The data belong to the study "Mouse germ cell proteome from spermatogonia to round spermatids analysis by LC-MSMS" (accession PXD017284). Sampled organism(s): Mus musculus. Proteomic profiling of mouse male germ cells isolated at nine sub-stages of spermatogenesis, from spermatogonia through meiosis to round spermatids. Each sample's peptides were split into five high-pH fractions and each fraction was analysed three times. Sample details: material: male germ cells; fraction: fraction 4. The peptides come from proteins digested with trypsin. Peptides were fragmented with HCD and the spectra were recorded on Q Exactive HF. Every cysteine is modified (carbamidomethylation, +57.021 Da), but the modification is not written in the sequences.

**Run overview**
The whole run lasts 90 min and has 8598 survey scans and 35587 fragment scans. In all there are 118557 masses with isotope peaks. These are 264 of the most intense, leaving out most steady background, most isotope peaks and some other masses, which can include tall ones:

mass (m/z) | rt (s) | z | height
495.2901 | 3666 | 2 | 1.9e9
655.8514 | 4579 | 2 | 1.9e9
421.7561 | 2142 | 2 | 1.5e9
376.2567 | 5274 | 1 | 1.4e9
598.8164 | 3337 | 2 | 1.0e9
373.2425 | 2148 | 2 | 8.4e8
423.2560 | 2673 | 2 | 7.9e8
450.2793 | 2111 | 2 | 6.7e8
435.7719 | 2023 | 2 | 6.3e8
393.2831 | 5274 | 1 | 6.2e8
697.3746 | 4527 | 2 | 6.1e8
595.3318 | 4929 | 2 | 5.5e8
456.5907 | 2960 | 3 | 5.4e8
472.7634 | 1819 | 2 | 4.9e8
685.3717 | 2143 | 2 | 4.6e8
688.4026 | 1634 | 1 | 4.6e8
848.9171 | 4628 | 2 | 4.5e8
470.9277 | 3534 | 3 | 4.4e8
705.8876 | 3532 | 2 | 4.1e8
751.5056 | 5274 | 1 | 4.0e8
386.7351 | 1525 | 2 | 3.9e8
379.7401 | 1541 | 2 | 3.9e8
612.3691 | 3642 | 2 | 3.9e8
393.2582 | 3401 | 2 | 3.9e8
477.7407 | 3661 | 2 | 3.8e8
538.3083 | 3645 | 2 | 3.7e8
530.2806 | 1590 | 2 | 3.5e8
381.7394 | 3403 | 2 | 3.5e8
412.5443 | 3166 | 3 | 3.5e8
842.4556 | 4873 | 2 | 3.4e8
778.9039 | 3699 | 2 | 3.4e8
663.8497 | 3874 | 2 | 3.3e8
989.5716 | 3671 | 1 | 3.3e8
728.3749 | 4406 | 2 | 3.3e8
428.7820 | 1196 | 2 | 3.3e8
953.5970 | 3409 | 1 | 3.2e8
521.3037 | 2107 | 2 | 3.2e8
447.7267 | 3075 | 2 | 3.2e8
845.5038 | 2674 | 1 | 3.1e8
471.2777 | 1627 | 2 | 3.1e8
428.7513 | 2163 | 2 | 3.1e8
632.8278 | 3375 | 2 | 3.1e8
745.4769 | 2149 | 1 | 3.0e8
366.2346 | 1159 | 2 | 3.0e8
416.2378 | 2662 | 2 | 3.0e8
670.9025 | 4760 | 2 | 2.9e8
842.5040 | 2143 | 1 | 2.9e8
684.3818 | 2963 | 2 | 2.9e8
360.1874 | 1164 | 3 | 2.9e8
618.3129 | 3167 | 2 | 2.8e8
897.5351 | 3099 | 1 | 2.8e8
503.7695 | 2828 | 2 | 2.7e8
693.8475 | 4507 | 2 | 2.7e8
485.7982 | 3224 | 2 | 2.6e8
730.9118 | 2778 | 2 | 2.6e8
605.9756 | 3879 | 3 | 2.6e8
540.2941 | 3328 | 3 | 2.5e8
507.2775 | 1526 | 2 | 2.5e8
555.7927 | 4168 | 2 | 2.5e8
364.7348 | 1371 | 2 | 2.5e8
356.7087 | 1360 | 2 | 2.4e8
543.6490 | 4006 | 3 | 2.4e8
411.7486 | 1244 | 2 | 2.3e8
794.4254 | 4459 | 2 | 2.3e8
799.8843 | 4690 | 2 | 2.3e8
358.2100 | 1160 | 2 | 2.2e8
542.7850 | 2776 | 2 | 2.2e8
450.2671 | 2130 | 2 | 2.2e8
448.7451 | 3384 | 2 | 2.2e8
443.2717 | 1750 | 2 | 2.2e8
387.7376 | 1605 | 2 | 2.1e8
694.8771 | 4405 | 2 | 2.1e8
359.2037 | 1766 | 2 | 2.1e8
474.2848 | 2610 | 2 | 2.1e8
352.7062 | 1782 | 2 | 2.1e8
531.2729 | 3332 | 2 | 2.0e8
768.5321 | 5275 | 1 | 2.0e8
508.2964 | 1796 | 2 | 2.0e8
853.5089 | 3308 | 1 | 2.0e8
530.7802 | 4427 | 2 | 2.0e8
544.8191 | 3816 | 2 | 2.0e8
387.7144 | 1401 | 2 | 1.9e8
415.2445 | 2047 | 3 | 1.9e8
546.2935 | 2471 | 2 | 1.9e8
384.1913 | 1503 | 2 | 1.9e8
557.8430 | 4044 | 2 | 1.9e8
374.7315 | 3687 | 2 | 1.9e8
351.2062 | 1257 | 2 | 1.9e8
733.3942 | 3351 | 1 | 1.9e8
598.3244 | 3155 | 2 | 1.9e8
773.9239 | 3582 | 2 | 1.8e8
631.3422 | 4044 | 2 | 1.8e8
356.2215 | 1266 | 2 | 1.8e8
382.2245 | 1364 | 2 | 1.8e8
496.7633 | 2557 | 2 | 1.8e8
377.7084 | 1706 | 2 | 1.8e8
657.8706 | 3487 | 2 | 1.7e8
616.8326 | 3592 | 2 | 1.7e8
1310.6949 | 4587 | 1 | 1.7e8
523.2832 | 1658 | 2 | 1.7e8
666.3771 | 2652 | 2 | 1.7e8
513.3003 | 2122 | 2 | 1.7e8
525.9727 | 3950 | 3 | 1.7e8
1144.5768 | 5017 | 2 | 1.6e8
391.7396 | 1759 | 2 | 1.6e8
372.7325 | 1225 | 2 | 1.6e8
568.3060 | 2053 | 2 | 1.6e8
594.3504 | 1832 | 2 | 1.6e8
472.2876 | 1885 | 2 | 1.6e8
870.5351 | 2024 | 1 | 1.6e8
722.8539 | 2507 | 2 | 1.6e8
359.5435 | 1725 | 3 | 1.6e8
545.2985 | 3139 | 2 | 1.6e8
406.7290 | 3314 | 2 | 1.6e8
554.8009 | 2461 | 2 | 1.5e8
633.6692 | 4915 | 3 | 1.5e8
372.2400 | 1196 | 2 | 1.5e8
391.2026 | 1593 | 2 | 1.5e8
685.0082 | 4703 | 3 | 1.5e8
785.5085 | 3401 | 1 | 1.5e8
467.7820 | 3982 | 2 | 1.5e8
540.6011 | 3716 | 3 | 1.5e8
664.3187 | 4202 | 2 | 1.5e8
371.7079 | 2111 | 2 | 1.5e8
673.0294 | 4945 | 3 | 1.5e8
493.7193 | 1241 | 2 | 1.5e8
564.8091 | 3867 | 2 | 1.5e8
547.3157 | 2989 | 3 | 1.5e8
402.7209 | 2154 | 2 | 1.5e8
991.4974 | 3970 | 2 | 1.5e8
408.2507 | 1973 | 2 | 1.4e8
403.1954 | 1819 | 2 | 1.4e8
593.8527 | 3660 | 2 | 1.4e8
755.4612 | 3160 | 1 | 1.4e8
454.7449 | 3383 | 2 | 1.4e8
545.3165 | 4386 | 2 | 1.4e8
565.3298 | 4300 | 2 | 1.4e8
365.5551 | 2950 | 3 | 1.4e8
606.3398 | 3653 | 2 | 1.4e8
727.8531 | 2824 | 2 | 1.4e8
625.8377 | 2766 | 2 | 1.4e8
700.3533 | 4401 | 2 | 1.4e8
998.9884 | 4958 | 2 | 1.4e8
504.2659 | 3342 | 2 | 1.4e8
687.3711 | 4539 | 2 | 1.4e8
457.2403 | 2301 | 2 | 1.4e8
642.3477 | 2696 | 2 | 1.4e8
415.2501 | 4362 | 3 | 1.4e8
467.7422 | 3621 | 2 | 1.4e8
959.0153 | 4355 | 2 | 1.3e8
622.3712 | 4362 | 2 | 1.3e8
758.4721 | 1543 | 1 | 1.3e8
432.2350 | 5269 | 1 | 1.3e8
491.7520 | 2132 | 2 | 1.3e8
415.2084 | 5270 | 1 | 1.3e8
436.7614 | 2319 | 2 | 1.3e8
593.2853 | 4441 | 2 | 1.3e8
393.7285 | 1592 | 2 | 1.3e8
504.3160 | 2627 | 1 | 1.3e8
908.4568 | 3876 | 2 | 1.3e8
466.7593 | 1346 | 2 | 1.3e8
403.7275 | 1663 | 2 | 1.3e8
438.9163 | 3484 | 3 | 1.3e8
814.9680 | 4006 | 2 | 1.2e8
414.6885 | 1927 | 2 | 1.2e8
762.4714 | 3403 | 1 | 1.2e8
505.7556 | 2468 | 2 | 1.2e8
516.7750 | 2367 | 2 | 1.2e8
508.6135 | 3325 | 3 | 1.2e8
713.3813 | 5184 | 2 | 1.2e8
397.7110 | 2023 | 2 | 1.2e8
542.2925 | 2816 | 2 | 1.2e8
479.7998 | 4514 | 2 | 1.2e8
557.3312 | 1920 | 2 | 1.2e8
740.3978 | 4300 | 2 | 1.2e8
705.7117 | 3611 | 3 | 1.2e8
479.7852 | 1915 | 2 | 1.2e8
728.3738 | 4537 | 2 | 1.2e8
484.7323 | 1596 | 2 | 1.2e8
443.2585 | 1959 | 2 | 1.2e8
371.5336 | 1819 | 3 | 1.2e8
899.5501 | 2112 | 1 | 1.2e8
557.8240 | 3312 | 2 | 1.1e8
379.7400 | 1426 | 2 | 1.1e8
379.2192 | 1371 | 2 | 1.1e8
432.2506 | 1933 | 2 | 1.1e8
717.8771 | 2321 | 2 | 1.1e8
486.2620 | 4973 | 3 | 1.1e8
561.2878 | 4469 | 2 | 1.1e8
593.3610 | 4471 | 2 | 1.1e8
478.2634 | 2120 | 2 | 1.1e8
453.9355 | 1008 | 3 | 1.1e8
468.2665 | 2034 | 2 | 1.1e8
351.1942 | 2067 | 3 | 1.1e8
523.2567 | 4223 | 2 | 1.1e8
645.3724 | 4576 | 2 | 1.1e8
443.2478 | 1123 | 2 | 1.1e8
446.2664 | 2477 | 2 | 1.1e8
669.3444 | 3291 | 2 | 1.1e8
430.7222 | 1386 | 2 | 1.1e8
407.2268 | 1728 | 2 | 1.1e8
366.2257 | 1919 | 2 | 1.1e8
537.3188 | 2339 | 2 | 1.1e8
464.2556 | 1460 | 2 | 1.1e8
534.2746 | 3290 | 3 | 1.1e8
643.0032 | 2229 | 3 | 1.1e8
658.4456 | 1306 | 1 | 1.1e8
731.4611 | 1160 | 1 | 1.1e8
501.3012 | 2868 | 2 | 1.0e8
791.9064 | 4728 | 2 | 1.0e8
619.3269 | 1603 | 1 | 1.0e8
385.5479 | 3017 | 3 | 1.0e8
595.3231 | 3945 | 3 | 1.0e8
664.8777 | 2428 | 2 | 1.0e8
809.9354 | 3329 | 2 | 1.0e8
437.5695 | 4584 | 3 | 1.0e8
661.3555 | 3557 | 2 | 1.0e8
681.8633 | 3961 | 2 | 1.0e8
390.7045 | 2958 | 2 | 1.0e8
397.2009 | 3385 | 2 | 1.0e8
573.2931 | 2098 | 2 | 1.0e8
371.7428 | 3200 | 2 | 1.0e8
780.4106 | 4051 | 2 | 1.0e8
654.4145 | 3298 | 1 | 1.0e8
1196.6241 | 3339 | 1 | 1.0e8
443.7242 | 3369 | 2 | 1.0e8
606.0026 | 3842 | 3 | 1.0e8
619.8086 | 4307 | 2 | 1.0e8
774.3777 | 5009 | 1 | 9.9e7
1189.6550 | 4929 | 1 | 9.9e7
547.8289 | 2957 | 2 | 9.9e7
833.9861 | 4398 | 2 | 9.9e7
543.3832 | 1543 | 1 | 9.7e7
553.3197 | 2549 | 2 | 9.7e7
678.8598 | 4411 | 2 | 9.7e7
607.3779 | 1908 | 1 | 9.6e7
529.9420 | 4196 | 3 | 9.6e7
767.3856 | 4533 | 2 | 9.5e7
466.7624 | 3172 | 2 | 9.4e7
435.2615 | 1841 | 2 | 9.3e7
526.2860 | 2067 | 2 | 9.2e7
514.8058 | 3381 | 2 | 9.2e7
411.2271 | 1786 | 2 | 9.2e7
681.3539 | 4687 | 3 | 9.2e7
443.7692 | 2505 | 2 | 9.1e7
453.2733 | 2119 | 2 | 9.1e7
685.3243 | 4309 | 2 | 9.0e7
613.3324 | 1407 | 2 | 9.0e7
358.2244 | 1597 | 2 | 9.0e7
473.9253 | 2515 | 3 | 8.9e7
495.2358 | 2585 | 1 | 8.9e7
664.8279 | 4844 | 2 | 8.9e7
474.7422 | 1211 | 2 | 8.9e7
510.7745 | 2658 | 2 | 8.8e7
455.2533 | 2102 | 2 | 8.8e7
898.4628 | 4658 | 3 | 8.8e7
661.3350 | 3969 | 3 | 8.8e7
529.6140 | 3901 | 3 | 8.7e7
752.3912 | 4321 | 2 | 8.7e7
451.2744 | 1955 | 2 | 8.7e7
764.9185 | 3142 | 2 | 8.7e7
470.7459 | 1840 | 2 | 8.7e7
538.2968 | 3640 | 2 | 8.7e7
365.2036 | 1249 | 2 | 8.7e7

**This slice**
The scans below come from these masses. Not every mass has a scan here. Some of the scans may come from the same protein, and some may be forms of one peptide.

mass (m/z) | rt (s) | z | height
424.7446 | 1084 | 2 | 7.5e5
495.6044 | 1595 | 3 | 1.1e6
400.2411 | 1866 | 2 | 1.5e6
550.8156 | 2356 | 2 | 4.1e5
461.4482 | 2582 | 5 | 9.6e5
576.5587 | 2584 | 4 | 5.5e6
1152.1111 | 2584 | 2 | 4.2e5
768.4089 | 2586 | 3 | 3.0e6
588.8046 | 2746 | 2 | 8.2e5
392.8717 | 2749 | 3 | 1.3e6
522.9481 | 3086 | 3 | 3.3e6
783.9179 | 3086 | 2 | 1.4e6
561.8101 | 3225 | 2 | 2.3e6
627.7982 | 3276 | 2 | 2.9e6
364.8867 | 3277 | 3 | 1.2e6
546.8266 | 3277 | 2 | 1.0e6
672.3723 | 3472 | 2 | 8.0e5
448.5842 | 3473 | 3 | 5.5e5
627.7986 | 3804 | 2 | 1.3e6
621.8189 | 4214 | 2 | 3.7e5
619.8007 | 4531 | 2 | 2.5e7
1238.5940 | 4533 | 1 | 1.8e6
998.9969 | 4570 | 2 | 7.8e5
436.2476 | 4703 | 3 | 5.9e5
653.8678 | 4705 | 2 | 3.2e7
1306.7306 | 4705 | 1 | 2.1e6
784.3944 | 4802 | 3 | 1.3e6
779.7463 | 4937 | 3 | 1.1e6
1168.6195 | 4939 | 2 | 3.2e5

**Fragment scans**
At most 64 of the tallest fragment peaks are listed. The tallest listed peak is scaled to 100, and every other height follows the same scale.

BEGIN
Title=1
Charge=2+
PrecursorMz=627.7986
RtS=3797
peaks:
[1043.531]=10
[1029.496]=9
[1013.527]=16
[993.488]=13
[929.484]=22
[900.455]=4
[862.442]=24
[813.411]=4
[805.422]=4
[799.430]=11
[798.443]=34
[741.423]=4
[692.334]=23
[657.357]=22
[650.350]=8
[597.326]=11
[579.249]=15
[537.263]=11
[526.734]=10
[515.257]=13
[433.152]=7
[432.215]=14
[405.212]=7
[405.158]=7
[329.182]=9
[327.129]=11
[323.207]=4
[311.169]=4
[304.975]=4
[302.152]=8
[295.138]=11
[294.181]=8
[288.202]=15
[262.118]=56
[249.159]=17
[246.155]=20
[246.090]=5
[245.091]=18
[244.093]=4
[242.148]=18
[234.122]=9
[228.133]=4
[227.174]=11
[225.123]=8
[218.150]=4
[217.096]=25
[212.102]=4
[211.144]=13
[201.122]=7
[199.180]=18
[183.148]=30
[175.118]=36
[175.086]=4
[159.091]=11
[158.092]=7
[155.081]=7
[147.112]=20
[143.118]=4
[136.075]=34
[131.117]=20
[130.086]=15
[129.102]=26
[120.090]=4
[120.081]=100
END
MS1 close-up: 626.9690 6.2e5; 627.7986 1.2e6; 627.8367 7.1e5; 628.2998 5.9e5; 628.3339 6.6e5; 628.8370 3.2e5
Peptide call: FNMGLLM(+15.99)GEAR, probability 99%
Protein: Glutamine--tRNA ligase (Qars1, Q8BML9)
Identified fragments: immonium F (120.081); b(2) (262.118); y(1) (175.118); y(8)-CH4SO (798.443); y(8) (862.442); y(6) (692.334); y(9)-CH4SO (929.484); y(2) (246.155); b(2)-NH3 (245.091); y(5) (579.249); y(4) (432.215); y(5)-CH4SO (515.257); y(9) (993.488); y(10)-CH4SO (1043.531); a(2) (234.122); internal MGL (302.152); y(1)-NH3 (158.092); b(4)-NH3 (433.152); y(7)-CH4SO (741.423); y(7) (805.422)

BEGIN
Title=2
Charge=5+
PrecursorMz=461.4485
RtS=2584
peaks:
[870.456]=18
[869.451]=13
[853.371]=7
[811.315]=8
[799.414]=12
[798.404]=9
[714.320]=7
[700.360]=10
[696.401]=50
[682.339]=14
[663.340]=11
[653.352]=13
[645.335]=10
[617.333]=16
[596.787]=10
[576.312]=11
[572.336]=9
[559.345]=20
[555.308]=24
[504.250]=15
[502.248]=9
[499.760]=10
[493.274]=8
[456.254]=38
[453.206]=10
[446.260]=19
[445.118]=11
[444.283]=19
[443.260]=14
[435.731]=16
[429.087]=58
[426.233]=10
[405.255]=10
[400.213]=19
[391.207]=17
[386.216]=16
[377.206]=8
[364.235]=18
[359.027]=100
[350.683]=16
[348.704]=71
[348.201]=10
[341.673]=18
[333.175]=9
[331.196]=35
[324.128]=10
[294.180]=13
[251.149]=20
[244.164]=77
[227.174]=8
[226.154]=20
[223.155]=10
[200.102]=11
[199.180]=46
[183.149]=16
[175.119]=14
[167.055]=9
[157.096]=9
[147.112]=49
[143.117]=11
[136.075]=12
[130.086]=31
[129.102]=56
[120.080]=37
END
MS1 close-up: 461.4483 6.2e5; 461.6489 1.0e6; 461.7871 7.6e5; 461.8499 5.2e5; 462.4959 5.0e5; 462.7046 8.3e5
Peptide call: GIHHGPTVAQPIHLDSAQLSPK, probability 90%
Protein: Kinetochore protein Spc24 (Spc24, Q9D083)
Identified fragments: y(2) (244.164); y(1)-H2O (129.102); y(1) (147.112); y(3) (331.196); y(1)-NH3 (130.086); y(5)-NH3 (555.308); y(2)-H2O (226.154); y(4) (444.283); b(8)++ (400.213); b(7)-H2O++ (341.673); b(9) (870.456); b(8)-H2O++ (391.207); b(7)++ (350.683); b(9)++ (435.731); b(7)-H2O (682.339); y(12)++ (653.352); b(8) (799.414); internal PIHLDS (663.340); a(2) (143.117); internal PIHLD (576.312); internal QLSP (426.233); internal HLDS (453.206); b(10)++ (499.760); internal PIH (348.201); y(3)-H2O++ (157.096); y(5) (572.336); b(5) (502.248)
Probably mixed in: LIHLLGEK/2 at m/z 461.79, with b(2) (227.174); y(3) (333.175); b(3) (364.235); y(4) (446.260); y(5) (559.345); y(6) (696.401)

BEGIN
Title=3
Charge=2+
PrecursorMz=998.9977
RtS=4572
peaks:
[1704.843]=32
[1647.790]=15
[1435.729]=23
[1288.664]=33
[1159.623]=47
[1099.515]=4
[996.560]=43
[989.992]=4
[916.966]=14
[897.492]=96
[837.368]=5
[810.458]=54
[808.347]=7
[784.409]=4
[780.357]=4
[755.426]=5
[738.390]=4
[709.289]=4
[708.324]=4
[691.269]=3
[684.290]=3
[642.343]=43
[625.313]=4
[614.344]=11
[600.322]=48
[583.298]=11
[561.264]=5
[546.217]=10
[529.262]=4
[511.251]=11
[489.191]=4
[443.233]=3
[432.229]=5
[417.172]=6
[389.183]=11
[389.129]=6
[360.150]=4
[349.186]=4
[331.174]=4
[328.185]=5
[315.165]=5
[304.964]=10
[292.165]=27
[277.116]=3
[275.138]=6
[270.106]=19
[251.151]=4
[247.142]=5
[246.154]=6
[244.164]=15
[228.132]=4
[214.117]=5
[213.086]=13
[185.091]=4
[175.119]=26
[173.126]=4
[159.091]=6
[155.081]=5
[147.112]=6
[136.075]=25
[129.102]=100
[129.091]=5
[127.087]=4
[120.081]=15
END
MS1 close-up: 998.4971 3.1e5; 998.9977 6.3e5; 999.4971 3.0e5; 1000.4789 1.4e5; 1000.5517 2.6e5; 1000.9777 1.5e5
Peptide call: YKGPDFEYVSPIPAWAR via the M+1 peak, probability 99%
Protein: Pseudouridylate synthase RPUSD2 (Rpusd2, Q149F1)
Identified fragments: y(8) (897.492); y(7) (810.458); y(5) (600.322); y(10) (1159.623); y(9) (996.560); y(11) (1288.664); y(15) (1704.843); b(2) (292.165); y(1) (175.119); immonium Y (136.075); y(12) (1435.729); internal GPD (270.106); y(14) (1647.790); immonium F (120.081); y(16)++ (916.966); internal PD (213.086); y(5)-NH3 (583.298); immonium W (159.091); internal GPDF (417.172); y(2) (246.154); b(2)-NH3 (275.138); b(5) (561.264); internal GP (155.081); b(7) (837.368); y(3) (432.229); internal SP (185.091); internal GP-CO (127.087); b(9) (1099.515); b(6) (708.324); b(3)-H2O (331.174); p-NH3++ (989.992); b(3) (349.186); internal FE (277.116)

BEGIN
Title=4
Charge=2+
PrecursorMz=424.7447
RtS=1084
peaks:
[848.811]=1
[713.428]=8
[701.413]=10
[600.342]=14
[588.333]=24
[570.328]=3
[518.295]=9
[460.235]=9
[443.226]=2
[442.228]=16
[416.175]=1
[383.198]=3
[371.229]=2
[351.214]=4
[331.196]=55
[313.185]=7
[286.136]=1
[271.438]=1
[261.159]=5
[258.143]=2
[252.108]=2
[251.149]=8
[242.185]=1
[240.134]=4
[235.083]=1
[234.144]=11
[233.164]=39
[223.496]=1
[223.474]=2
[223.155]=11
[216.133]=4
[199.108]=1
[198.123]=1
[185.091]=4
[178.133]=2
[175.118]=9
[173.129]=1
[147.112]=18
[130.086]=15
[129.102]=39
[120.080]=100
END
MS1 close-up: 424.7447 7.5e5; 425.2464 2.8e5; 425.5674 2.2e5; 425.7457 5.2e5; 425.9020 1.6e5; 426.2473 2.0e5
Peptide call: FLKEPSK, probability 99%
Protein: Protein maelstrom homolog (Mael, Q8BVN9)
Identified fragments: immonium F (120.080); y(3) (331.196); a(2) (233.164); y(1)-H2O (129.102); y(5) (588.333); y(1) (147.112); y(4)-H2O (442.228); y(1)-NH3 (130.086); y(2) (234.144); y(6) (701.413); y(4) (460.235); b(4) (518.295); y(3)-H2O (313.185); b(2) (261.159); y(2)-H2O (216.133); y(6)++ (351.214); internal KE-H2O (240.134); internal PS (185.091); y(5)-H2O (570.328); internal LKE (371.229); internal KE (258.143); internal LK (242.185)

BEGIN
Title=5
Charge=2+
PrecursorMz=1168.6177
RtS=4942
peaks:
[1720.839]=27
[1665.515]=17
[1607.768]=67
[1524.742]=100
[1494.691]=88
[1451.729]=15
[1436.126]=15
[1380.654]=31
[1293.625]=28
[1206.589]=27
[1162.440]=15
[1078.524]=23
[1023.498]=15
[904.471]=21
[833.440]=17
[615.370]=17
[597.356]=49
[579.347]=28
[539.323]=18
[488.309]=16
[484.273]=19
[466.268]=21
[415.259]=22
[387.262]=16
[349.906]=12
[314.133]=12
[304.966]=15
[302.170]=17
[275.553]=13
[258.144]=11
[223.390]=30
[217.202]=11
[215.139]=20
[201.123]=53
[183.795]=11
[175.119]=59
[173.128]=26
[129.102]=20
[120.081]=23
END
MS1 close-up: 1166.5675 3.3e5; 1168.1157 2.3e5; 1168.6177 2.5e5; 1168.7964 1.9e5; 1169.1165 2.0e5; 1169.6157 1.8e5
Peptide call: SILTSLLLNSSQSSASEETVLR via the M+1 peak, probability 99%
Protein: Transcription intermediary factor 1-alpha (Trim24, Q64127)
Identified fragments: y(14) (1494.691); y(15) (1607.768); y(1) (175.119); b(2) (201.123); b(6)-H2O (597.356); y(13) (1380.654); y(12) (1293.625); y(11) (1206.589); y(16) (1720.839); a(2) (173.128); y(10) (1078.524); b(4) (415.259); y(8) (904.471); internal LT (215.139); b(5)-H2O (484.273); y(7) (833.440); internal LTS (302.170); b(6) (615.370); a(4) (387.262)

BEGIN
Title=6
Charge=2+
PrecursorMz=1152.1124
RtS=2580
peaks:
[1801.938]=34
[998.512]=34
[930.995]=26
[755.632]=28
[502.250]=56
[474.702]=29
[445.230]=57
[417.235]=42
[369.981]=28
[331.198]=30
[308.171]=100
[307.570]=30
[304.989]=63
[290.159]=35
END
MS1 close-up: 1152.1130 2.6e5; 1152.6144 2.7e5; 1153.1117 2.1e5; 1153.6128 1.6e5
Peptide call: GIHHGPTVAQPIHLDSAQLSPK, probability 60%
Protein: Kinetochore protein Spc24 (Spc24, Q9D083), if the peptide is right
Identified fragments: b(3) (308.171); b(4) (445.230); b(5) (502.250); a(4) (417.235); b(3)-H2O (290.159); b(10) (998.512); y(3) (331.198)

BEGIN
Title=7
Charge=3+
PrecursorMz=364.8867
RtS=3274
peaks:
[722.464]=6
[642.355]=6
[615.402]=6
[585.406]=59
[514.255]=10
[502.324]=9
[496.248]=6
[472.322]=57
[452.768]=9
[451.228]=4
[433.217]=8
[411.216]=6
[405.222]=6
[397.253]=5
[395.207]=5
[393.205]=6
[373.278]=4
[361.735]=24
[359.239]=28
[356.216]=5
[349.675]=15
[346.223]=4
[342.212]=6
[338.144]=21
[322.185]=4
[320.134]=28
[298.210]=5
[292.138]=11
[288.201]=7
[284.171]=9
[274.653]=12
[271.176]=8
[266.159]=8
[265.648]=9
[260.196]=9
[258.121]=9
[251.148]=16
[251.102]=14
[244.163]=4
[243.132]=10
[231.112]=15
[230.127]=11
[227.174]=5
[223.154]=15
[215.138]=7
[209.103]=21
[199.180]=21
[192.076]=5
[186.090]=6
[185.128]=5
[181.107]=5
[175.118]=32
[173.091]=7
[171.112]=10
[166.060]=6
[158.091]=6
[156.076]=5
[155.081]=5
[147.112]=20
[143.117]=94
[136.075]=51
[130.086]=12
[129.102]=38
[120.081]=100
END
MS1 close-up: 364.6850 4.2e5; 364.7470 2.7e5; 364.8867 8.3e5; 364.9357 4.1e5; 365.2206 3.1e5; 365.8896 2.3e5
Peptide call: GLEAHLIALR, probability 99%
Protein: N-alpha-acetyltransferase 25, NatB auxiliary subunit (Naa25, Q8BWZ3)
Identified fragments: a(2) (143.117); y(5) (585.406); y(4) (472.322); y(1) (175.118); internal EAH-H2O (320.134); y(3) (359.239); y(6)++ (361.735); internal EAH (338.144); b(2) (171.112); y(8)-H2O++ (452.768); y(2)-NH3 (271.176); y(2) (288.201); y(6) (722.464); y(1)-NH3 (158.091); y(3)-NH3 (342.212); internal LIA (298.210); y(7)++ (397.253); internal LEAH (451.228); internal AHL (322.185)

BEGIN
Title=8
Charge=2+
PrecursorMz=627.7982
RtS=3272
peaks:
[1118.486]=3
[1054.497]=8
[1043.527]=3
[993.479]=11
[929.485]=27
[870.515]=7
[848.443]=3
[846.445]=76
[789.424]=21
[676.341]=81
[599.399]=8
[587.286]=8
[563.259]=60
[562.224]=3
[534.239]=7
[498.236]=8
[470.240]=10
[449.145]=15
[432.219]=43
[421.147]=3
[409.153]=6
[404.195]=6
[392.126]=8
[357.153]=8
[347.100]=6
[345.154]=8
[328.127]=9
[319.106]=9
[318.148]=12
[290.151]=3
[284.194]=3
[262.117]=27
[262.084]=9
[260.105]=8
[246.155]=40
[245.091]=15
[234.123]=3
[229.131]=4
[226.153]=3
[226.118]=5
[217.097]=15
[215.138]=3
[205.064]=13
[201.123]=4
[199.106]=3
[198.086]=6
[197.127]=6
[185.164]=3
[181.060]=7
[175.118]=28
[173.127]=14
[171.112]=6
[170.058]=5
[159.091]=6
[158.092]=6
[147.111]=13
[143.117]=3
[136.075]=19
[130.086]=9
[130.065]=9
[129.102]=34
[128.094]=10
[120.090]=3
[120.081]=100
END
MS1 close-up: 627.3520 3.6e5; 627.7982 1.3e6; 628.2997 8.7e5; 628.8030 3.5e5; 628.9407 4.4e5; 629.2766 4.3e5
Same precursor as scan 1, but 9 min earlier. A modification may sit on another residue here, which would move the fragments between the two sites. Recurring here: scan 1's b(2), y(1), y(2), y(4) and y(9).
Peptide call: FNM(+15.99)GLLMGEAR, probability 99%
Protein: Glutamine--tRNA ligase (Qars1, Q8BML9)
Identified fragments: immonium F (120.081); y(6) (676.341); y(8) (846.445); y(5) (563.259); y(4) (432.219); y(2) (246.155); y(1) (175.118); b(2) (262.117); y(9)-CH4SO (929.485); y(7) (789.424); b(2)-NH3 (245.091); b(4)-NH3 (449.145); internal M(+15.99)G (205.064); internal M(+15.99)GL (318.148); y(9) (993.479); internal NM(+15.99) (262.084); internal NM(+15.99)G (319.106); b(3)-NH3 (392.126); b(3)-CH4SO (345.154); internal GL (171.112); b(3) (409.153); y(1)-NH3 (158.092); y(2)-NH3 (229.131); b(5)-NH3 (562.224); y(10)-CH4SO (1043.527); internal GL-CO (143.117); a(2) (234.123); internal GLL (284.194)

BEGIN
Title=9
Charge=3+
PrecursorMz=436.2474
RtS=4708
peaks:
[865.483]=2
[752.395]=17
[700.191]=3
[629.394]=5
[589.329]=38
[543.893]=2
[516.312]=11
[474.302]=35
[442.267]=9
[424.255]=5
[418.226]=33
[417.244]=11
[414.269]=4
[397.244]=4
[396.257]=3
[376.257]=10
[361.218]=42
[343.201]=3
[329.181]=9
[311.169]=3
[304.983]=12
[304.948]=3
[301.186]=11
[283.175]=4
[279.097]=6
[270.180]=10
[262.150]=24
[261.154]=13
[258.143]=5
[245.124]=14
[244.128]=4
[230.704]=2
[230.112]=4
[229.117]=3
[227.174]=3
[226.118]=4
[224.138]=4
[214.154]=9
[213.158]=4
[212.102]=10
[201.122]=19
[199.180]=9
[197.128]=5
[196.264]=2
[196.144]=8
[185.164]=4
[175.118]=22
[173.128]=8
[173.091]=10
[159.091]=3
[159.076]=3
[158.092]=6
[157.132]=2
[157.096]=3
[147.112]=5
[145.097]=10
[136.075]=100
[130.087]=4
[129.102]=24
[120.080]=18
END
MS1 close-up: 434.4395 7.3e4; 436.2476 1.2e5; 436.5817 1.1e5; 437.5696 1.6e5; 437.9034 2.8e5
Peptide call: ATGVLLYDLVSR, probability 99%
Protein: Glutamine--tRNA ligase (Qars1, Q8BML9)
Identified fragments: immonium Y (136.075); y(3) (361.218); y(5) (589.329); y(4) (474.302); internal GV-CO (129.102); y(2) (262.150); y(1) (175.118); internal DL-CO (201.122); y(6) (752.395); y(2)-NH3 (245.124); a(4) (301.186); b(3)-H2O (212.102); internal GVL (270.180); a(2) (145.097); b(2) (173.091); b(4) (329.181); internal LL-CO (199.180); b(5) (442.267); y(1)-NH3 (158.092); internal YD (279.097); internal TGV (258.143); b(5)-H2O (424.255); b(3) (230.112); a(5) (414.269); internal VL (213.158); internal VL-CO (185.164); internal DL (229.117); internal LL (227.174); b(4)-H2O (311.169); internal TG (159.076); internal GV (157.096); y(7) (865.483)

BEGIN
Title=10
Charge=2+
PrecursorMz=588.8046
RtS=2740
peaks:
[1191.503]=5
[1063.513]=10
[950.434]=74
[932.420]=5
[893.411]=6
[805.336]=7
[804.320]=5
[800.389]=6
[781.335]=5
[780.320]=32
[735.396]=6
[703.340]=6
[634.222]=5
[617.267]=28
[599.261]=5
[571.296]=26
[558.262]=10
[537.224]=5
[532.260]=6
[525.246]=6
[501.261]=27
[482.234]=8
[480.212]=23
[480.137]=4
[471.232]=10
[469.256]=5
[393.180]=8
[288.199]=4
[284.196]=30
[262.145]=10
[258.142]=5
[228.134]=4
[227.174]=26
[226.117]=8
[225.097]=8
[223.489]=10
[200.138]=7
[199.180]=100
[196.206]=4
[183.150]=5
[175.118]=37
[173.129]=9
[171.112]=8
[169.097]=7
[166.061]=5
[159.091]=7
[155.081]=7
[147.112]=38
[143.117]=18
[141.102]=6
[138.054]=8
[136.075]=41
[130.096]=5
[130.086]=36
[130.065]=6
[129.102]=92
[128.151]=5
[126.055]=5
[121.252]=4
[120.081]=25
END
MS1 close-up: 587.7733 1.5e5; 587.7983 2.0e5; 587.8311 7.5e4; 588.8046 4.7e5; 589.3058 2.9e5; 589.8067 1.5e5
Peptide call: LLGLYHSMDK, probability 99%
Protein: N-alpha-acetyltransferase 25, NatB auxiliary subunit (Naa25, Q8BWZ3)
Identified fragments: a(2) (199.180); y(1)-H2O (129.102); y(8) (950.434); immonium Y (136.075); y(1) (147.112); y(1)-NH3 (130.086); y(6) (780.320); b(3) (284.196); y(5) (617.267); b(2) (227.174); y(4) (480.212); internal LG-CO (143.117); y(2) (262.145); internal GLYH (471.232); y(9) (1063.513); y(3) (393.180); internal HS (225.097); internal LG (171.112); y(7) (893.411); y(9)++ (532.260); y(8)-H2O (932.420); y(5)-H2O (599.261)

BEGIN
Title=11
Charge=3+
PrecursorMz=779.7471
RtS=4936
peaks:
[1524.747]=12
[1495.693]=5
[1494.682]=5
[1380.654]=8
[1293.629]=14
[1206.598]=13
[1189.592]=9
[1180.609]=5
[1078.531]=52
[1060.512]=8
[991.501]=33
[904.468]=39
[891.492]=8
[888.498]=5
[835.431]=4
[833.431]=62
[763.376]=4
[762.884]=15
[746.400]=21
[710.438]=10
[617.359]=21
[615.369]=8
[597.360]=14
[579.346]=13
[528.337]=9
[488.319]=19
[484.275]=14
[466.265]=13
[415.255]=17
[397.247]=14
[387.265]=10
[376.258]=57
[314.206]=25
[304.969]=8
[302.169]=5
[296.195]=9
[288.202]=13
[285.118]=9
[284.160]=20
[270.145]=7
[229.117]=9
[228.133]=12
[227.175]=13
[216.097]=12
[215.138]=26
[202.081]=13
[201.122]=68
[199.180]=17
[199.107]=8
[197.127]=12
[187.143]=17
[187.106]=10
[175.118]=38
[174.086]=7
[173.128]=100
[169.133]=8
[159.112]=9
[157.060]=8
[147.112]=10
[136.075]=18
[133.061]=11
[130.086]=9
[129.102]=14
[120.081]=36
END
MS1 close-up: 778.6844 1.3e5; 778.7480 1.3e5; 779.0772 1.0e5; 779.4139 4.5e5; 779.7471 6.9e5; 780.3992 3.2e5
Peptide call: SILTSLLLNSSQSSASEETVLR via the M+2 peak, probability 99%
Protein: Transcription intermediary factor 1-alpha (Trim24, Q64127)
Identified fragments: a(2) (173.128); b(2) (201.122); y(7) (833.431); y(10) (1078.531); y(8) (904.468); y(1) (175.118); y(9) (991.501); internal LT (215.138); b(3) (314.206); y(6) (746.400); y(5) (617.359); internal LTS-H2O (284.160); y(4) (488.319); b(4) (415.255); internal LT-CO (187.143); internal IL-CO (199.180); b(5)-H2O (484.275); b(6)-H2O (597.360); y(12) (1293.629); b(4)-H2O (397.247); y(2) (288.202); internal IL (227.175); internal NS (202.081); y(11) (1206.598); internal LN (228.133); internal SQ (216.097); internal LT-H2O (197.127); b(7)-H2O (710.438); y(3) (387.265); b(3)-H2O (296.195); b(6) (615.369); y(13) (1380.654); internal NS-CO (174.086); internal LTS (302.169)

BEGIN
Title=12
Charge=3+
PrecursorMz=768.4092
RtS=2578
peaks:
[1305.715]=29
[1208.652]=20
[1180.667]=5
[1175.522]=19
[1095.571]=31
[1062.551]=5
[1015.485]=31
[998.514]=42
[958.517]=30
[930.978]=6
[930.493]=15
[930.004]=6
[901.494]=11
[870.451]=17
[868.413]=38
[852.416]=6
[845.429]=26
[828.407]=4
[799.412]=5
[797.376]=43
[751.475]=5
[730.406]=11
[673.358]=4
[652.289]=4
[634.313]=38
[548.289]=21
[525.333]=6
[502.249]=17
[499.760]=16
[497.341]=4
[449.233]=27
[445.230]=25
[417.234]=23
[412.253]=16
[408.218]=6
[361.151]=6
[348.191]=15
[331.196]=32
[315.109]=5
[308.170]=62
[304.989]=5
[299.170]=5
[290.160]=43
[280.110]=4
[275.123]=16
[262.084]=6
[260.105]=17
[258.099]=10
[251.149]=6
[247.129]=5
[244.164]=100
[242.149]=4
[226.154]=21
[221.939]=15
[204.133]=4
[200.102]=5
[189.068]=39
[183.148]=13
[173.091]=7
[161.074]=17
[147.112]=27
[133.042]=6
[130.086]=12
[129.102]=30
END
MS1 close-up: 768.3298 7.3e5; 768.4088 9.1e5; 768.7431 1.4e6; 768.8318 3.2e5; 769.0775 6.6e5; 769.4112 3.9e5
Same neutral mass as scan 2, in a different charge state and at about the same time. The peaks in common include scan 2's b(5), b(8), b(9), b(10)++, y(1), y(2) and y(3).
Peptide call: GIHHGPTVAQPIHLDSAQLSPK, probability 99%
Protein: Kinetochore protein Spc24 (Spc24, Q9D083)
Identified fragments: y(2) (244.164); b(3) (308.170); b(3)-H2O (290.160); b(10) (998.514); y(3) (331.196); b(11) (1095.571); y(1)-H2O (129.102); y(9) (958.517); y(12) (1305.715); y(1) (147.112); y(8) (845.429); b(4) (445.230); a(4) (417.234); b(11)++ (548.289); y(2)-H2O (226.154); b(12) (1208.652); b(9) (870.451); b(5) (502.249); b(10)++ (499.760); internal HH (275.123); y(1)-NH3 (130.086); y(17)++ (901.494); y(7) (730.406); internal IH (251.149); y(18)++ (930.004); internal AQ (200.102); b(8) (799.412); internal HH-CO (247.129); internal VAQ (299.170); internal QL (242.149); b(13)++ (673.358); y(8)-NH3 (828.407)

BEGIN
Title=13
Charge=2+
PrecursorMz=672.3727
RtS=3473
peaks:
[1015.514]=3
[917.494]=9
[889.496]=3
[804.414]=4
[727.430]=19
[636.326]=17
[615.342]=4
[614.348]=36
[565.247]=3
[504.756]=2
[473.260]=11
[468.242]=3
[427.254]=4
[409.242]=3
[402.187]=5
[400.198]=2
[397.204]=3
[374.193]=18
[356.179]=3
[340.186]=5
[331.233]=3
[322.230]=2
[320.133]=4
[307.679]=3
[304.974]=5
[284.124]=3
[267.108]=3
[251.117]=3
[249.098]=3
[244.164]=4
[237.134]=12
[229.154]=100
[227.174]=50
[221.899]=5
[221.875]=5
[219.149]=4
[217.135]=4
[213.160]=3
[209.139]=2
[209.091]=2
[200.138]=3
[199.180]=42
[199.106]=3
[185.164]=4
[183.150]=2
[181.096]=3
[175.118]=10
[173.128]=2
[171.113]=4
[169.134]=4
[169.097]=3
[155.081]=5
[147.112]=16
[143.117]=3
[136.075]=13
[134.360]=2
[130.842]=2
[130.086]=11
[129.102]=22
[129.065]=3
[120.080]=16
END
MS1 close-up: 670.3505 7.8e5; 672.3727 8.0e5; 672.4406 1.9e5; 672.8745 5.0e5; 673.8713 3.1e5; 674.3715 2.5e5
Peptide call: VHHVYPALPTPL, probability 99%
Protein: Nuclear envelope pore membrane protein POM 121 (Pom121, Q8K3Z9)
Identified fragments: y(2) (229.154); b(3) (374.193); b(5) (636.326); immonium Y (136.075); b(2) (237.134); b(4) (473.260); b(8) (917.494); y(4) (427.254); b(7) (804.414); b(3)-H2O (356.179); y(4)-H2O (409.242); a(8) (889.496); internal HVY (400.198); a(2) (209.139)

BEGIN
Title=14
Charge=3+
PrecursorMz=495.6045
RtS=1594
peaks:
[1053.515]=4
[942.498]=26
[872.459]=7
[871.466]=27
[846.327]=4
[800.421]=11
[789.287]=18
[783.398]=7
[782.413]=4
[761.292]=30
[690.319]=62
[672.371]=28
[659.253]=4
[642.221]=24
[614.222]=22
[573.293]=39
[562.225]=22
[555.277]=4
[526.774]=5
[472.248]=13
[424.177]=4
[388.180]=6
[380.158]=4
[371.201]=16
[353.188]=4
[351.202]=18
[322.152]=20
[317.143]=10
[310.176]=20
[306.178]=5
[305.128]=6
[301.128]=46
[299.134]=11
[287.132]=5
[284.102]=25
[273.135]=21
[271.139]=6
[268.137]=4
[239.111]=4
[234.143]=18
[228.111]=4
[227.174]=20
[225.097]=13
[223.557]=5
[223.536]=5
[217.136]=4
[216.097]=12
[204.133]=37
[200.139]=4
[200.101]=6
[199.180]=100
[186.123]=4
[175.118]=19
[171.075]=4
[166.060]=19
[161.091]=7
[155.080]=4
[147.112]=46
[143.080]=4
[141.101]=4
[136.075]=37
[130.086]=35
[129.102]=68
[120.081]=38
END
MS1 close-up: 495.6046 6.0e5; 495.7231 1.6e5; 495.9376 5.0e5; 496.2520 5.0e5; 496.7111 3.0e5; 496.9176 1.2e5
Peptide call: LITSQAAQVTTHSK, probability 99%
Protein: Microtubule-associated tumor suppressor 1 homolog (Mtus1, Q5HZI1)
Identified fragments: a(2) (199.180); y(1)-H2O (129.102); y(1) (147.112); y(5) (573.293); y(1)-NH3 (130.086); y(6) (672.371); y(8) (871.466); y(9) (942.498); b(2) (227.174); y(2) (234.143); y(3) (371.201); y(4) (472.248); internal TSQ-H2O (299.134); y(7) (800.421); internal TSQ (317.143); y(7)-NH3 (783.398); internal QAA (271.139); internal TSQA (388.180); internal SQA (287.132); y(10)-H2O++ (526.774); y(3)-H2O (353.188); y(10)-NH3 (1053.515); y(4)-NH3++ (228.111); y(7)-H2O (782.413)

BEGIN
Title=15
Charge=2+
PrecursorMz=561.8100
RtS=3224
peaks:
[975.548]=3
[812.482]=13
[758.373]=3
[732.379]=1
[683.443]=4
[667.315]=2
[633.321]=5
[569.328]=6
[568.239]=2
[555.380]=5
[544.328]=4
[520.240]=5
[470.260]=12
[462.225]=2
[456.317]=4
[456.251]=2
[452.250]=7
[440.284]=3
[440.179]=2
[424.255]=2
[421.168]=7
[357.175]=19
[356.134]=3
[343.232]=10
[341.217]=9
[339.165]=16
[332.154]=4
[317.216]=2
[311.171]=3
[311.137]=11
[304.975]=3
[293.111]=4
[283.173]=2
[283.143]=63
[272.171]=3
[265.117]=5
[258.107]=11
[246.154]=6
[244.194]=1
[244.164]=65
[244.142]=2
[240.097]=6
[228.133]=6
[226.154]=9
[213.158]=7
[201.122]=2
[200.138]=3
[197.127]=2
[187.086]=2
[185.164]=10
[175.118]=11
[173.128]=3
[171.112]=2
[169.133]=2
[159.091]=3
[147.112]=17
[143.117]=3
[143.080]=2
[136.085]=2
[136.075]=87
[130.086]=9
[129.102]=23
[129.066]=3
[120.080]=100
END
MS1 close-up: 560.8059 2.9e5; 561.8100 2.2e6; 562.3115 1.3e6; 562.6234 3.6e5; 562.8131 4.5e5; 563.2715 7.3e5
Peptide call: FYEQVLVPK, probability 99%
Protein: Threonylcarbamoyladenosine tRNA methylthiotransferase (Cdkal1, Q91WE6)
Identified fragments: immonium F (120.080); immonium Y (136.075); y(2) (244.164); a(2) (283.143); y(1)-H2O (129.102); internal EQV (357.175); y(1) (147.112); internal EQV-H2O (339.165); y(7) (812.482); internal EQVL (470.260); internal EQ (258.107); b(2) (311.137); y(3) (343.232); internal VL-CO (185.164); y(2)-H2O (226.154); y(1)-NH3 (130.086); internal QVL (341.217); internal VL (213.158); internal YEQ (421.168); internal EQ-H2O (240.097); internal QV (228.133); internal YEQV (520.240); internal YE-CO (265.117); y(5) (555.380); y(4) (456.317); internal YE (293.111); y(6) (683.443); y(8) (975.548); internal QVLV (440.284); internal QV-CO (200.138); internal VP (197.127); b(3) (440.179); internal VP-CO (169.133); b(4) (568.239)

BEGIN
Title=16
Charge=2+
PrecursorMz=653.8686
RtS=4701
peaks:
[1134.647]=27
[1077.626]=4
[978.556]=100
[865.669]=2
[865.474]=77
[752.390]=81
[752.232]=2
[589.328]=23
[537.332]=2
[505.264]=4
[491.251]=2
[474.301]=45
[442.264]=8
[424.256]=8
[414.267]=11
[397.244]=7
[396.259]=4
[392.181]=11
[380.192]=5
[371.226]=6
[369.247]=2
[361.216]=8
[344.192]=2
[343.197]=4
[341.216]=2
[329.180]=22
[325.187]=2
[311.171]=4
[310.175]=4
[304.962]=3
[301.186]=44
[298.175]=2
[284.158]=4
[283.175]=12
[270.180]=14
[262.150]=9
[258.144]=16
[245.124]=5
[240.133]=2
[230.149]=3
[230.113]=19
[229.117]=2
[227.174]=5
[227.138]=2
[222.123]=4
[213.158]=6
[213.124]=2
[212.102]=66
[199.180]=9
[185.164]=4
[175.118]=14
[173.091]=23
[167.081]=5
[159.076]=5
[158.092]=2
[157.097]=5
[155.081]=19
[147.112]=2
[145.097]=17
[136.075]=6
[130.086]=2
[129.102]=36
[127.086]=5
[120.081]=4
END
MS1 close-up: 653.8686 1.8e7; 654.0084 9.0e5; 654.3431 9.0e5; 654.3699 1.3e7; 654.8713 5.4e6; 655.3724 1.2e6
Same neutral mass as scan 9, at another charge and at about the same time. Shared peaks include scan 9's b(5), y(1), y(2), y(3), y(4), y(5), y(6) and y(7).
Peptide call: ATGVLLYDLVSR, probability 99%
Protein: Glutamine--tRNA ligase (Qars1, Q8BML9)
Identified fragments: y(8) (978.556); y(6) (752.390); y(7) (865.474); b(3)-H2O (212.102); y(4) (474.301); a(4) (301.186); internal GV-CO (129.102); y(10) (1134.647); b(2) (173.091); y(5) (589.328); b(4) (329.180); b(2)-H2O (155.081); b(3) (230.113); a(2) (145.097); internal TGV (258.144); internal GVL (270.180); y(1) (175.118); internal LYD (392.181); a(5) (414.267); y(2) (262.150); internal LL-CO (199.180); b(5) (442.264); b(5)-H2O (424.256); y(3) (361.216); immonium Y (136.075); internal TGVL (371.226); internal VL (213.158); internal LL (227.174); y(2)-NH3 (245.124); internal GV (157.097); internal TG (159.076); internal VL-CO (185.164); y(9) (1077.626); internal LLYD (505.264); b(4)-H2O (311.171); internal TGV-H2O (240.133); b(6)-H2O (537.332); y(3)-NH3 (344.192); internal YDLV (491.251); internal DL (229.117); y(1)-NH3 (158.092)

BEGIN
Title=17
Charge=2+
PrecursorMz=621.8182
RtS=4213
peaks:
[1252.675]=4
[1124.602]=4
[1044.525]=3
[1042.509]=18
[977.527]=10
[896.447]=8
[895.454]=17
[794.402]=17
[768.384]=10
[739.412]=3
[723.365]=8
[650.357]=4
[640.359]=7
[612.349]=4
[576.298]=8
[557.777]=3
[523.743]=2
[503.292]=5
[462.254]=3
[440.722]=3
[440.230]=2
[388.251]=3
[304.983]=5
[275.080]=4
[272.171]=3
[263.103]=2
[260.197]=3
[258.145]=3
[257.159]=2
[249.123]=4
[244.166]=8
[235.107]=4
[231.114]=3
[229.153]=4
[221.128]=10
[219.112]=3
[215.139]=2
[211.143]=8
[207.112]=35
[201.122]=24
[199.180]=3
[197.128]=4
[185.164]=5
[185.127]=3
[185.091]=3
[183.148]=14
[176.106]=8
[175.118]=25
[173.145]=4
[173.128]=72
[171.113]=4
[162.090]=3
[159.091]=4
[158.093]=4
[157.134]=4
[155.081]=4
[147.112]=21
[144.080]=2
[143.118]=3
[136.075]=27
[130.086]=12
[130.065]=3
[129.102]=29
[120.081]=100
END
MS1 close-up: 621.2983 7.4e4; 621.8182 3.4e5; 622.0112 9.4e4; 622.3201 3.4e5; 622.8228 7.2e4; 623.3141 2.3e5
Peptide call: SLFTAFNSVEK, probability 99%
Protein: Microtubule-associated tumor suppressor 1 homolog (Mtus1, Q5HZI1)
Identified fragments: immonium F (120.081); a(2) (173.128); y(1)-H2O (129.102); b(2) (201.122); y(1) (147.112); y(9) (1042.509); y(8) (895.454); y(7) (794.402); y(1)-NH3 (130.086); internal FT-CO (221.128); y(6) (723.365); y(5) (576.298); internal FT (249.123); internal AF (219.112); internal FT-H2O (231.114); y(4) (462.254); y(2)-H2O (258.145)

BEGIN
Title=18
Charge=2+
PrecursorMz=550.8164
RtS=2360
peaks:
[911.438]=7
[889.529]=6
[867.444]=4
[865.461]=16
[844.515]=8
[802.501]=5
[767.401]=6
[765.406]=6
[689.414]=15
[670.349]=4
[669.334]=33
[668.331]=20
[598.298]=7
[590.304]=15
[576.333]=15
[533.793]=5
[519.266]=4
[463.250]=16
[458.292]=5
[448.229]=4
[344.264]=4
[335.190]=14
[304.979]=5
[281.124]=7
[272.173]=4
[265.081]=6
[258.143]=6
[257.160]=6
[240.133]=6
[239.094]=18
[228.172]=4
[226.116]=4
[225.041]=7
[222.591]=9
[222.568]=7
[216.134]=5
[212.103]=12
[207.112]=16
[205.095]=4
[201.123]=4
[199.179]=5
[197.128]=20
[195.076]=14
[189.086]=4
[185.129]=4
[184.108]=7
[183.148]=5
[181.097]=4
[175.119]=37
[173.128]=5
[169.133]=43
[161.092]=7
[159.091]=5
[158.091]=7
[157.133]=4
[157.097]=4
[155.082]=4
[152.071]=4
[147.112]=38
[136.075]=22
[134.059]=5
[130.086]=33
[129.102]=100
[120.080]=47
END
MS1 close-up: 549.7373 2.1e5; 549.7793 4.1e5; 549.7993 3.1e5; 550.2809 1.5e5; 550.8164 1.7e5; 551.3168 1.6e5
Peptide call: NPSILIQSTK, probability 99%
Protein: Transcription termination factor 1a, mitochondrial (Mterf1a, Q8CHZ9) (or a close relative)
Identified fragments: y(1)-H2O (129.102); y(1) (147.112); y(1)-NH3 (130.086); y(4) (463.250); y(6) (689.414); y(5) (576.333); b(2)-NH3 (195.076); y(3) (335.190); b(2) (212.103); a(2) (184.108); b(3)-H2O (281.124); y(8) (889.529); y(7) (802.501)

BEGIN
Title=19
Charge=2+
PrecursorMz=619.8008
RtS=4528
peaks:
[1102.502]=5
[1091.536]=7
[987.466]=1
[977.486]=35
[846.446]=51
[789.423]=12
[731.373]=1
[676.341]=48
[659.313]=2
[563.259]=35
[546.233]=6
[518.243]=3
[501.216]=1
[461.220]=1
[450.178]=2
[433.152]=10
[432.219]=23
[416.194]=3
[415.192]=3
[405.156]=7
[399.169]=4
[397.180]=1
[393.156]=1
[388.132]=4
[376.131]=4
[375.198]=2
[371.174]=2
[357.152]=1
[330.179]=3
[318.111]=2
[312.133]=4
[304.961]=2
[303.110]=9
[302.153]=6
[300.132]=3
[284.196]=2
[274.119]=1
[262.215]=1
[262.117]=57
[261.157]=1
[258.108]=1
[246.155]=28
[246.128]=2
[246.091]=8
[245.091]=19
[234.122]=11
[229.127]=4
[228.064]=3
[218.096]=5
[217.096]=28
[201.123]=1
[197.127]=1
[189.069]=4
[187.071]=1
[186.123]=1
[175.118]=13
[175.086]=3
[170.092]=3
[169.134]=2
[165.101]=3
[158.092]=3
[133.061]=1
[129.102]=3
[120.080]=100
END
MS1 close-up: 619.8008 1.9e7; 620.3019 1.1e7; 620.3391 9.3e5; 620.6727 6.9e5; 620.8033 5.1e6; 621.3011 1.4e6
Against scan 8, this peptide measures about 15.99 Da lighter. Recurring here: that scan's b(2), y(1), y(2), y(4), y(7) and y(8). Shifted by that mass: scan 8's b(3) to 393.156, y(9) to 977.486.
Peptide call: FNMGLLMGEAR, probability 99%
Protein: Glutamine--tRNA ligase (Qars1, Q8BML9)
Identified fragments: immonium F (120.080); b(2) (262.117); y(8) (846.446); b(6) (676.341); y(9) (977.486); b(5) (563.259); y(2) (246.155); y(4) (432.219); b(2)-NH3 (245.091); y(1) (175.118); y(7) (789.423); a(2) (234.122); b(4)-NH3 (433.152); internal NMG (303.110); internal NM (246.091); y(10) (1091.536); internal MGL (302.153); b(5)-NH3 (546.233); internal NM-CO (218.096); internal MG (189.069); b(3)-NH3 (376.131); y(2)-NH3 (229.127); y(1)-NH3 (158.092); internal NMGL (416.194); y(4)-NH3 (415.192); b(6)-NH3 (659.313); y(3) (375.198); internal GLL (284.196); internal MGE (318.111); b(4) (450.178); b(3) (393.156); internal GE (187.071); internal GEA (258.108)

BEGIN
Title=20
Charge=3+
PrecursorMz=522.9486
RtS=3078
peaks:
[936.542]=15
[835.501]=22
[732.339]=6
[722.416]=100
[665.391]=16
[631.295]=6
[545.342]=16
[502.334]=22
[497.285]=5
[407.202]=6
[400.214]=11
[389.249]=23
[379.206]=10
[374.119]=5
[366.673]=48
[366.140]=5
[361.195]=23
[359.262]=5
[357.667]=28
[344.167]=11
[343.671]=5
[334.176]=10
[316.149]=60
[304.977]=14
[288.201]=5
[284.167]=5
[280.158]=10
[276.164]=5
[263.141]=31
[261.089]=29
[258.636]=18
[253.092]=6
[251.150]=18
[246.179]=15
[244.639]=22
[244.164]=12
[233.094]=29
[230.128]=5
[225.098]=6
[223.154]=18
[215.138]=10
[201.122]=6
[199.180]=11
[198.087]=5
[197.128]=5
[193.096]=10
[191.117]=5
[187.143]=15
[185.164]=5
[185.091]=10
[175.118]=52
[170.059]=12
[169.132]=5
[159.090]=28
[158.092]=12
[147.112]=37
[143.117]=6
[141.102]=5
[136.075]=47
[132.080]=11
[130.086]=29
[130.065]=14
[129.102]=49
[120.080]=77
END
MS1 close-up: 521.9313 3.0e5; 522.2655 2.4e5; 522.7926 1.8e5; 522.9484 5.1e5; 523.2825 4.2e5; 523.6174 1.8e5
Peptide call: HIQHDTIGYLLTR, probability 99%
Protein: N-alpha-acetyltransferase 25, NatB auxiliary subunit (Naa25, Q8BWZ3)
Identified fragments: y(6) (722.416); b(5)++ (316.149); y(1) (175.118); b(6)++ (366.673); immonium Y (136.075); b(6)-H2O++ (357.667); y(3) (389.249); b(3)-H2O (361.195); y(4) (502.334); y(7) (835.501); b(2) (251.150); a(2) (223.154); b(4)++ (258.636); y(5) (665.391); internal TI-CO (187.143); y(8) (936.542); y(1)-NH3 (158.092); b(3) (379.206); internal IGY (334.176); internal TI (215.138); internal HD-CO (225.098); b(6) (732.339); b(5) (631.295); internal HD (253.092); internal TI-H2O (197.128); y(2) (276.164)

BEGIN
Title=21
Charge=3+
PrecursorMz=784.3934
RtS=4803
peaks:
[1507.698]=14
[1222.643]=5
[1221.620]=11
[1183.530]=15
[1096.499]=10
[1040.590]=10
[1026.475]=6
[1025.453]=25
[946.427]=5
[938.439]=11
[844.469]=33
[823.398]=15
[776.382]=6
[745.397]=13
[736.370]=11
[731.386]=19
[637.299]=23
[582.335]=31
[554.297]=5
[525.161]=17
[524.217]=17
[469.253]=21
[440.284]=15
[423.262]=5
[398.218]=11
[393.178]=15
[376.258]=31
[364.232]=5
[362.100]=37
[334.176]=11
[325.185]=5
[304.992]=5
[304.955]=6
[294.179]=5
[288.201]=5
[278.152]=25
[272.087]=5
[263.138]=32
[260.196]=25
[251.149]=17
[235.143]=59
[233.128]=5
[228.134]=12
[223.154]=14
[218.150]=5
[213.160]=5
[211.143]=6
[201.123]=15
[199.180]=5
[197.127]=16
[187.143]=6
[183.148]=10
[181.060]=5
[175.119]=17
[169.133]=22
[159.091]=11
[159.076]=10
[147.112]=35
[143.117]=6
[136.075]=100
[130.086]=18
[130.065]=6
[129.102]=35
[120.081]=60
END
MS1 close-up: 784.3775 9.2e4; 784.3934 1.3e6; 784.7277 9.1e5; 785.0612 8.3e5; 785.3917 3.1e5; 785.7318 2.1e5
Peptide call: VYAFLHIPVQSASDSVLMDMK, probability 99%
Protein: Threonylcarbamoyladenosine tRNA methylthiotransferase (Cdkal1, Q91WE6)
Identified fragments: immonium Y (136.075); immonium F (120.081); a(2) (235.143); y(1)-H2O (129.102); y(1) (147.112); b(7) (844.469); b(2) (263.138); y(9) (1025.453); y(2) (278.152); y(5) (637.299); internal PV-CO (169.133); internal AFLH (469.253); b(6) (731.386); y(1)-NH3 (130.086); internal LH (251.149); y(4) (524.217); internal PV (197.127); y(3) (393.178); y(7) (823.398); y(11) (1183.530); internal LH-CO (223.154); y(14) (1507.698); internal VQ (228.134); y(8) (938.439); internal FLH (398.218); y(6) (736.370); b(3) (334.176); y(10) (1096.499); internal IP-CO (183.148); internal SA (159.076); b(9) (1040.590); internal IP (211.143); internal LHI (364.232); internal VL (213.160); internal PVQ (325.185)

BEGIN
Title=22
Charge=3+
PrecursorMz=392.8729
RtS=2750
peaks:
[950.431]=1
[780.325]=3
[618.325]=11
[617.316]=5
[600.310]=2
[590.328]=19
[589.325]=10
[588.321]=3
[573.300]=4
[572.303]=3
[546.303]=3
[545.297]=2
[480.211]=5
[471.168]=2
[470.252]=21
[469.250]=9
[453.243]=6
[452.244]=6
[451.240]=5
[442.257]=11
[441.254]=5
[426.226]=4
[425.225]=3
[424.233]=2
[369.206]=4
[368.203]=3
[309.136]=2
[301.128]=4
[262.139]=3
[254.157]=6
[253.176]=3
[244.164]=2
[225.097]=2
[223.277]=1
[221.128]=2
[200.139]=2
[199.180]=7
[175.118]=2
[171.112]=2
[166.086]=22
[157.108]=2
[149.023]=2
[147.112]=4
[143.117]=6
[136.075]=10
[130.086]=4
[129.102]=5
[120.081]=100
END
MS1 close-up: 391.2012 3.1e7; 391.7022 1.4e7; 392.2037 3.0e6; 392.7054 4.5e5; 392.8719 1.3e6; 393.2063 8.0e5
The same neutral mass as scan 10, in a different charge state and at about the same time. Recurring here: scan 10's y(1), y(2), y(4), y(6) and y(8).
Peptide call: LLGLYHSMDK, probability 90%
Protein: N-alpha-acetyltransferase 25, NatB auxiliary subunit (Naa25, Q8BWZ3)
Identified fragments: immonium Y (136.075); a(2) (199.180); y(1)-H2O (129.102); y(4) (480.211); y(1)-NH3 (130.086); y(1) (147.112); y(6) (780.325); y(2) (262.139); y(5)++ (309.136); y(8) (950.431)

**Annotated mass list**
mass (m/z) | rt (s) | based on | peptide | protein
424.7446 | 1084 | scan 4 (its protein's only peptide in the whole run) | FLKEPSK | Mael (rests on one peptide)
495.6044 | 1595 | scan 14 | LITSQAAQVTTHSK | Mtus1
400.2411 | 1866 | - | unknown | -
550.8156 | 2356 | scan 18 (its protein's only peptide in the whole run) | NPSILIQSTK | Mterf1a (or a close relative) (rests on one peptide)
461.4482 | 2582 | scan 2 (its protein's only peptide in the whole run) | GIHHGPTVAQPIHLDSAQLSPK | Spc24 (rests on one peptide)
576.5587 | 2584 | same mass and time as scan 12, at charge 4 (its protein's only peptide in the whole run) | GIHHGPTVAQPIHLDSAQLSPK | Spc24 (rests on one peptide)
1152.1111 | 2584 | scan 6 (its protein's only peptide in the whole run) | GIHHGPTVAQPIHLDSAQLSPK (uncertain) | Spc24, if the peptide is right (rests on one peptide)
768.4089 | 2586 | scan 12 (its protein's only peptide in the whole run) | GIHHGPTVAQPIHLDSAQLSPK | Spc24 (rests on one peptide)
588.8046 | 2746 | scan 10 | LLGLYHSMDK | Naa25
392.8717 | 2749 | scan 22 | LLGLYHSMDK | Naa25
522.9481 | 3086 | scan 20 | HIQHDTIGYLLTR | Naa25
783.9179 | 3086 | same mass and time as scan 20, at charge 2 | HIQHDTIGYLLTR | Naa25
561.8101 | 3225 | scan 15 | FYEQVLVPK | Cdkal1
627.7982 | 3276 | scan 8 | FNM(+15.99)GLLMGEAR | Qars1
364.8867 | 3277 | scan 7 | GLEAHLIALR | Naa25
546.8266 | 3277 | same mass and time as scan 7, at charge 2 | GLEAHLIALR | Naa25
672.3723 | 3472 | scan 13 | VHHVYPALPTPL | Pom121
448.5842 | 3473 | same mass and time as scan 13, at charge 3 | VHHVYPALPTPL | Pom121
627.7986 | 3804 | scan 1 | FNMGLLM(+15.99)GEAR | Qars1
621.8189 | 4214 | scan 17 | SLFTAFNSVEK | Mtus1
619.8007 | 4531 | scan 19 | FNMGLLMGEAR | Qars1
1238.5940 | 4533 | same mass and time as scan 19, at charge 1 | FNMGLLMGEAR | Qars1
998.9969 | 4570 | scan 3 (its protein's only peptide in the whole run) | YKGPDFEYVSPIPAWAR via the M+1 peak | Rpusd2 (rests on one peptide)
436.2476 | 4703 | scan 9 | ATGVLLYDLVSR | Qars1
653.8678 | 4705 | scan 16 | ATGVLLYDLVSR | Qars1
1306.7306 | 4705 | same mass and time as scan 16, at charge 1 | ATGVLLYDLVSR | Qars1
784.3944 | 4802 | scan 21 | VYAFLHIPVQSASDSVLMDMK | Cdkal1
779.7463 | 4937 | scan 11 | SILTSLLLNSSQSSASEETVLR via the M+2 peak | Trim24
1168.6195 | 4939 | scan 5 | SILTSLLLNSSQSSASEETVLR via the M+1 peak | Trim24

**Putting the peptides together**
- Scans 1, 8, 9, 16 and 19: 2 peptides of Glutamine--tRNA ligase (Qars1, Q8BML9). These scans cover residues 51-62 and 144-154 of its 775 residues.
- Scans 7, 10, 20 and 22: 3 peptides of N-alpha-acetyltransferase 25, NatB auxiliary subunit (Naa25, Q8BWZ3). These scans cover residues 423-432, 536-548 and 910-919 of its 972 residues.
- Scans 14 and 17: 2 peptides of Microtubule-associated tumor suppressor 1 homolog (Mtus1, Q5HZI1). These scans cover residues 574-587 and 803-813 of its 1210 residues.
- Scans 15 and 21: 2 peptides of Threonylcarbamoyladenosine tRNA methylthiotransferase (Cdkal1, Q91WE6). These scans cover residues 313-333 and 457-465 of its 578 residues.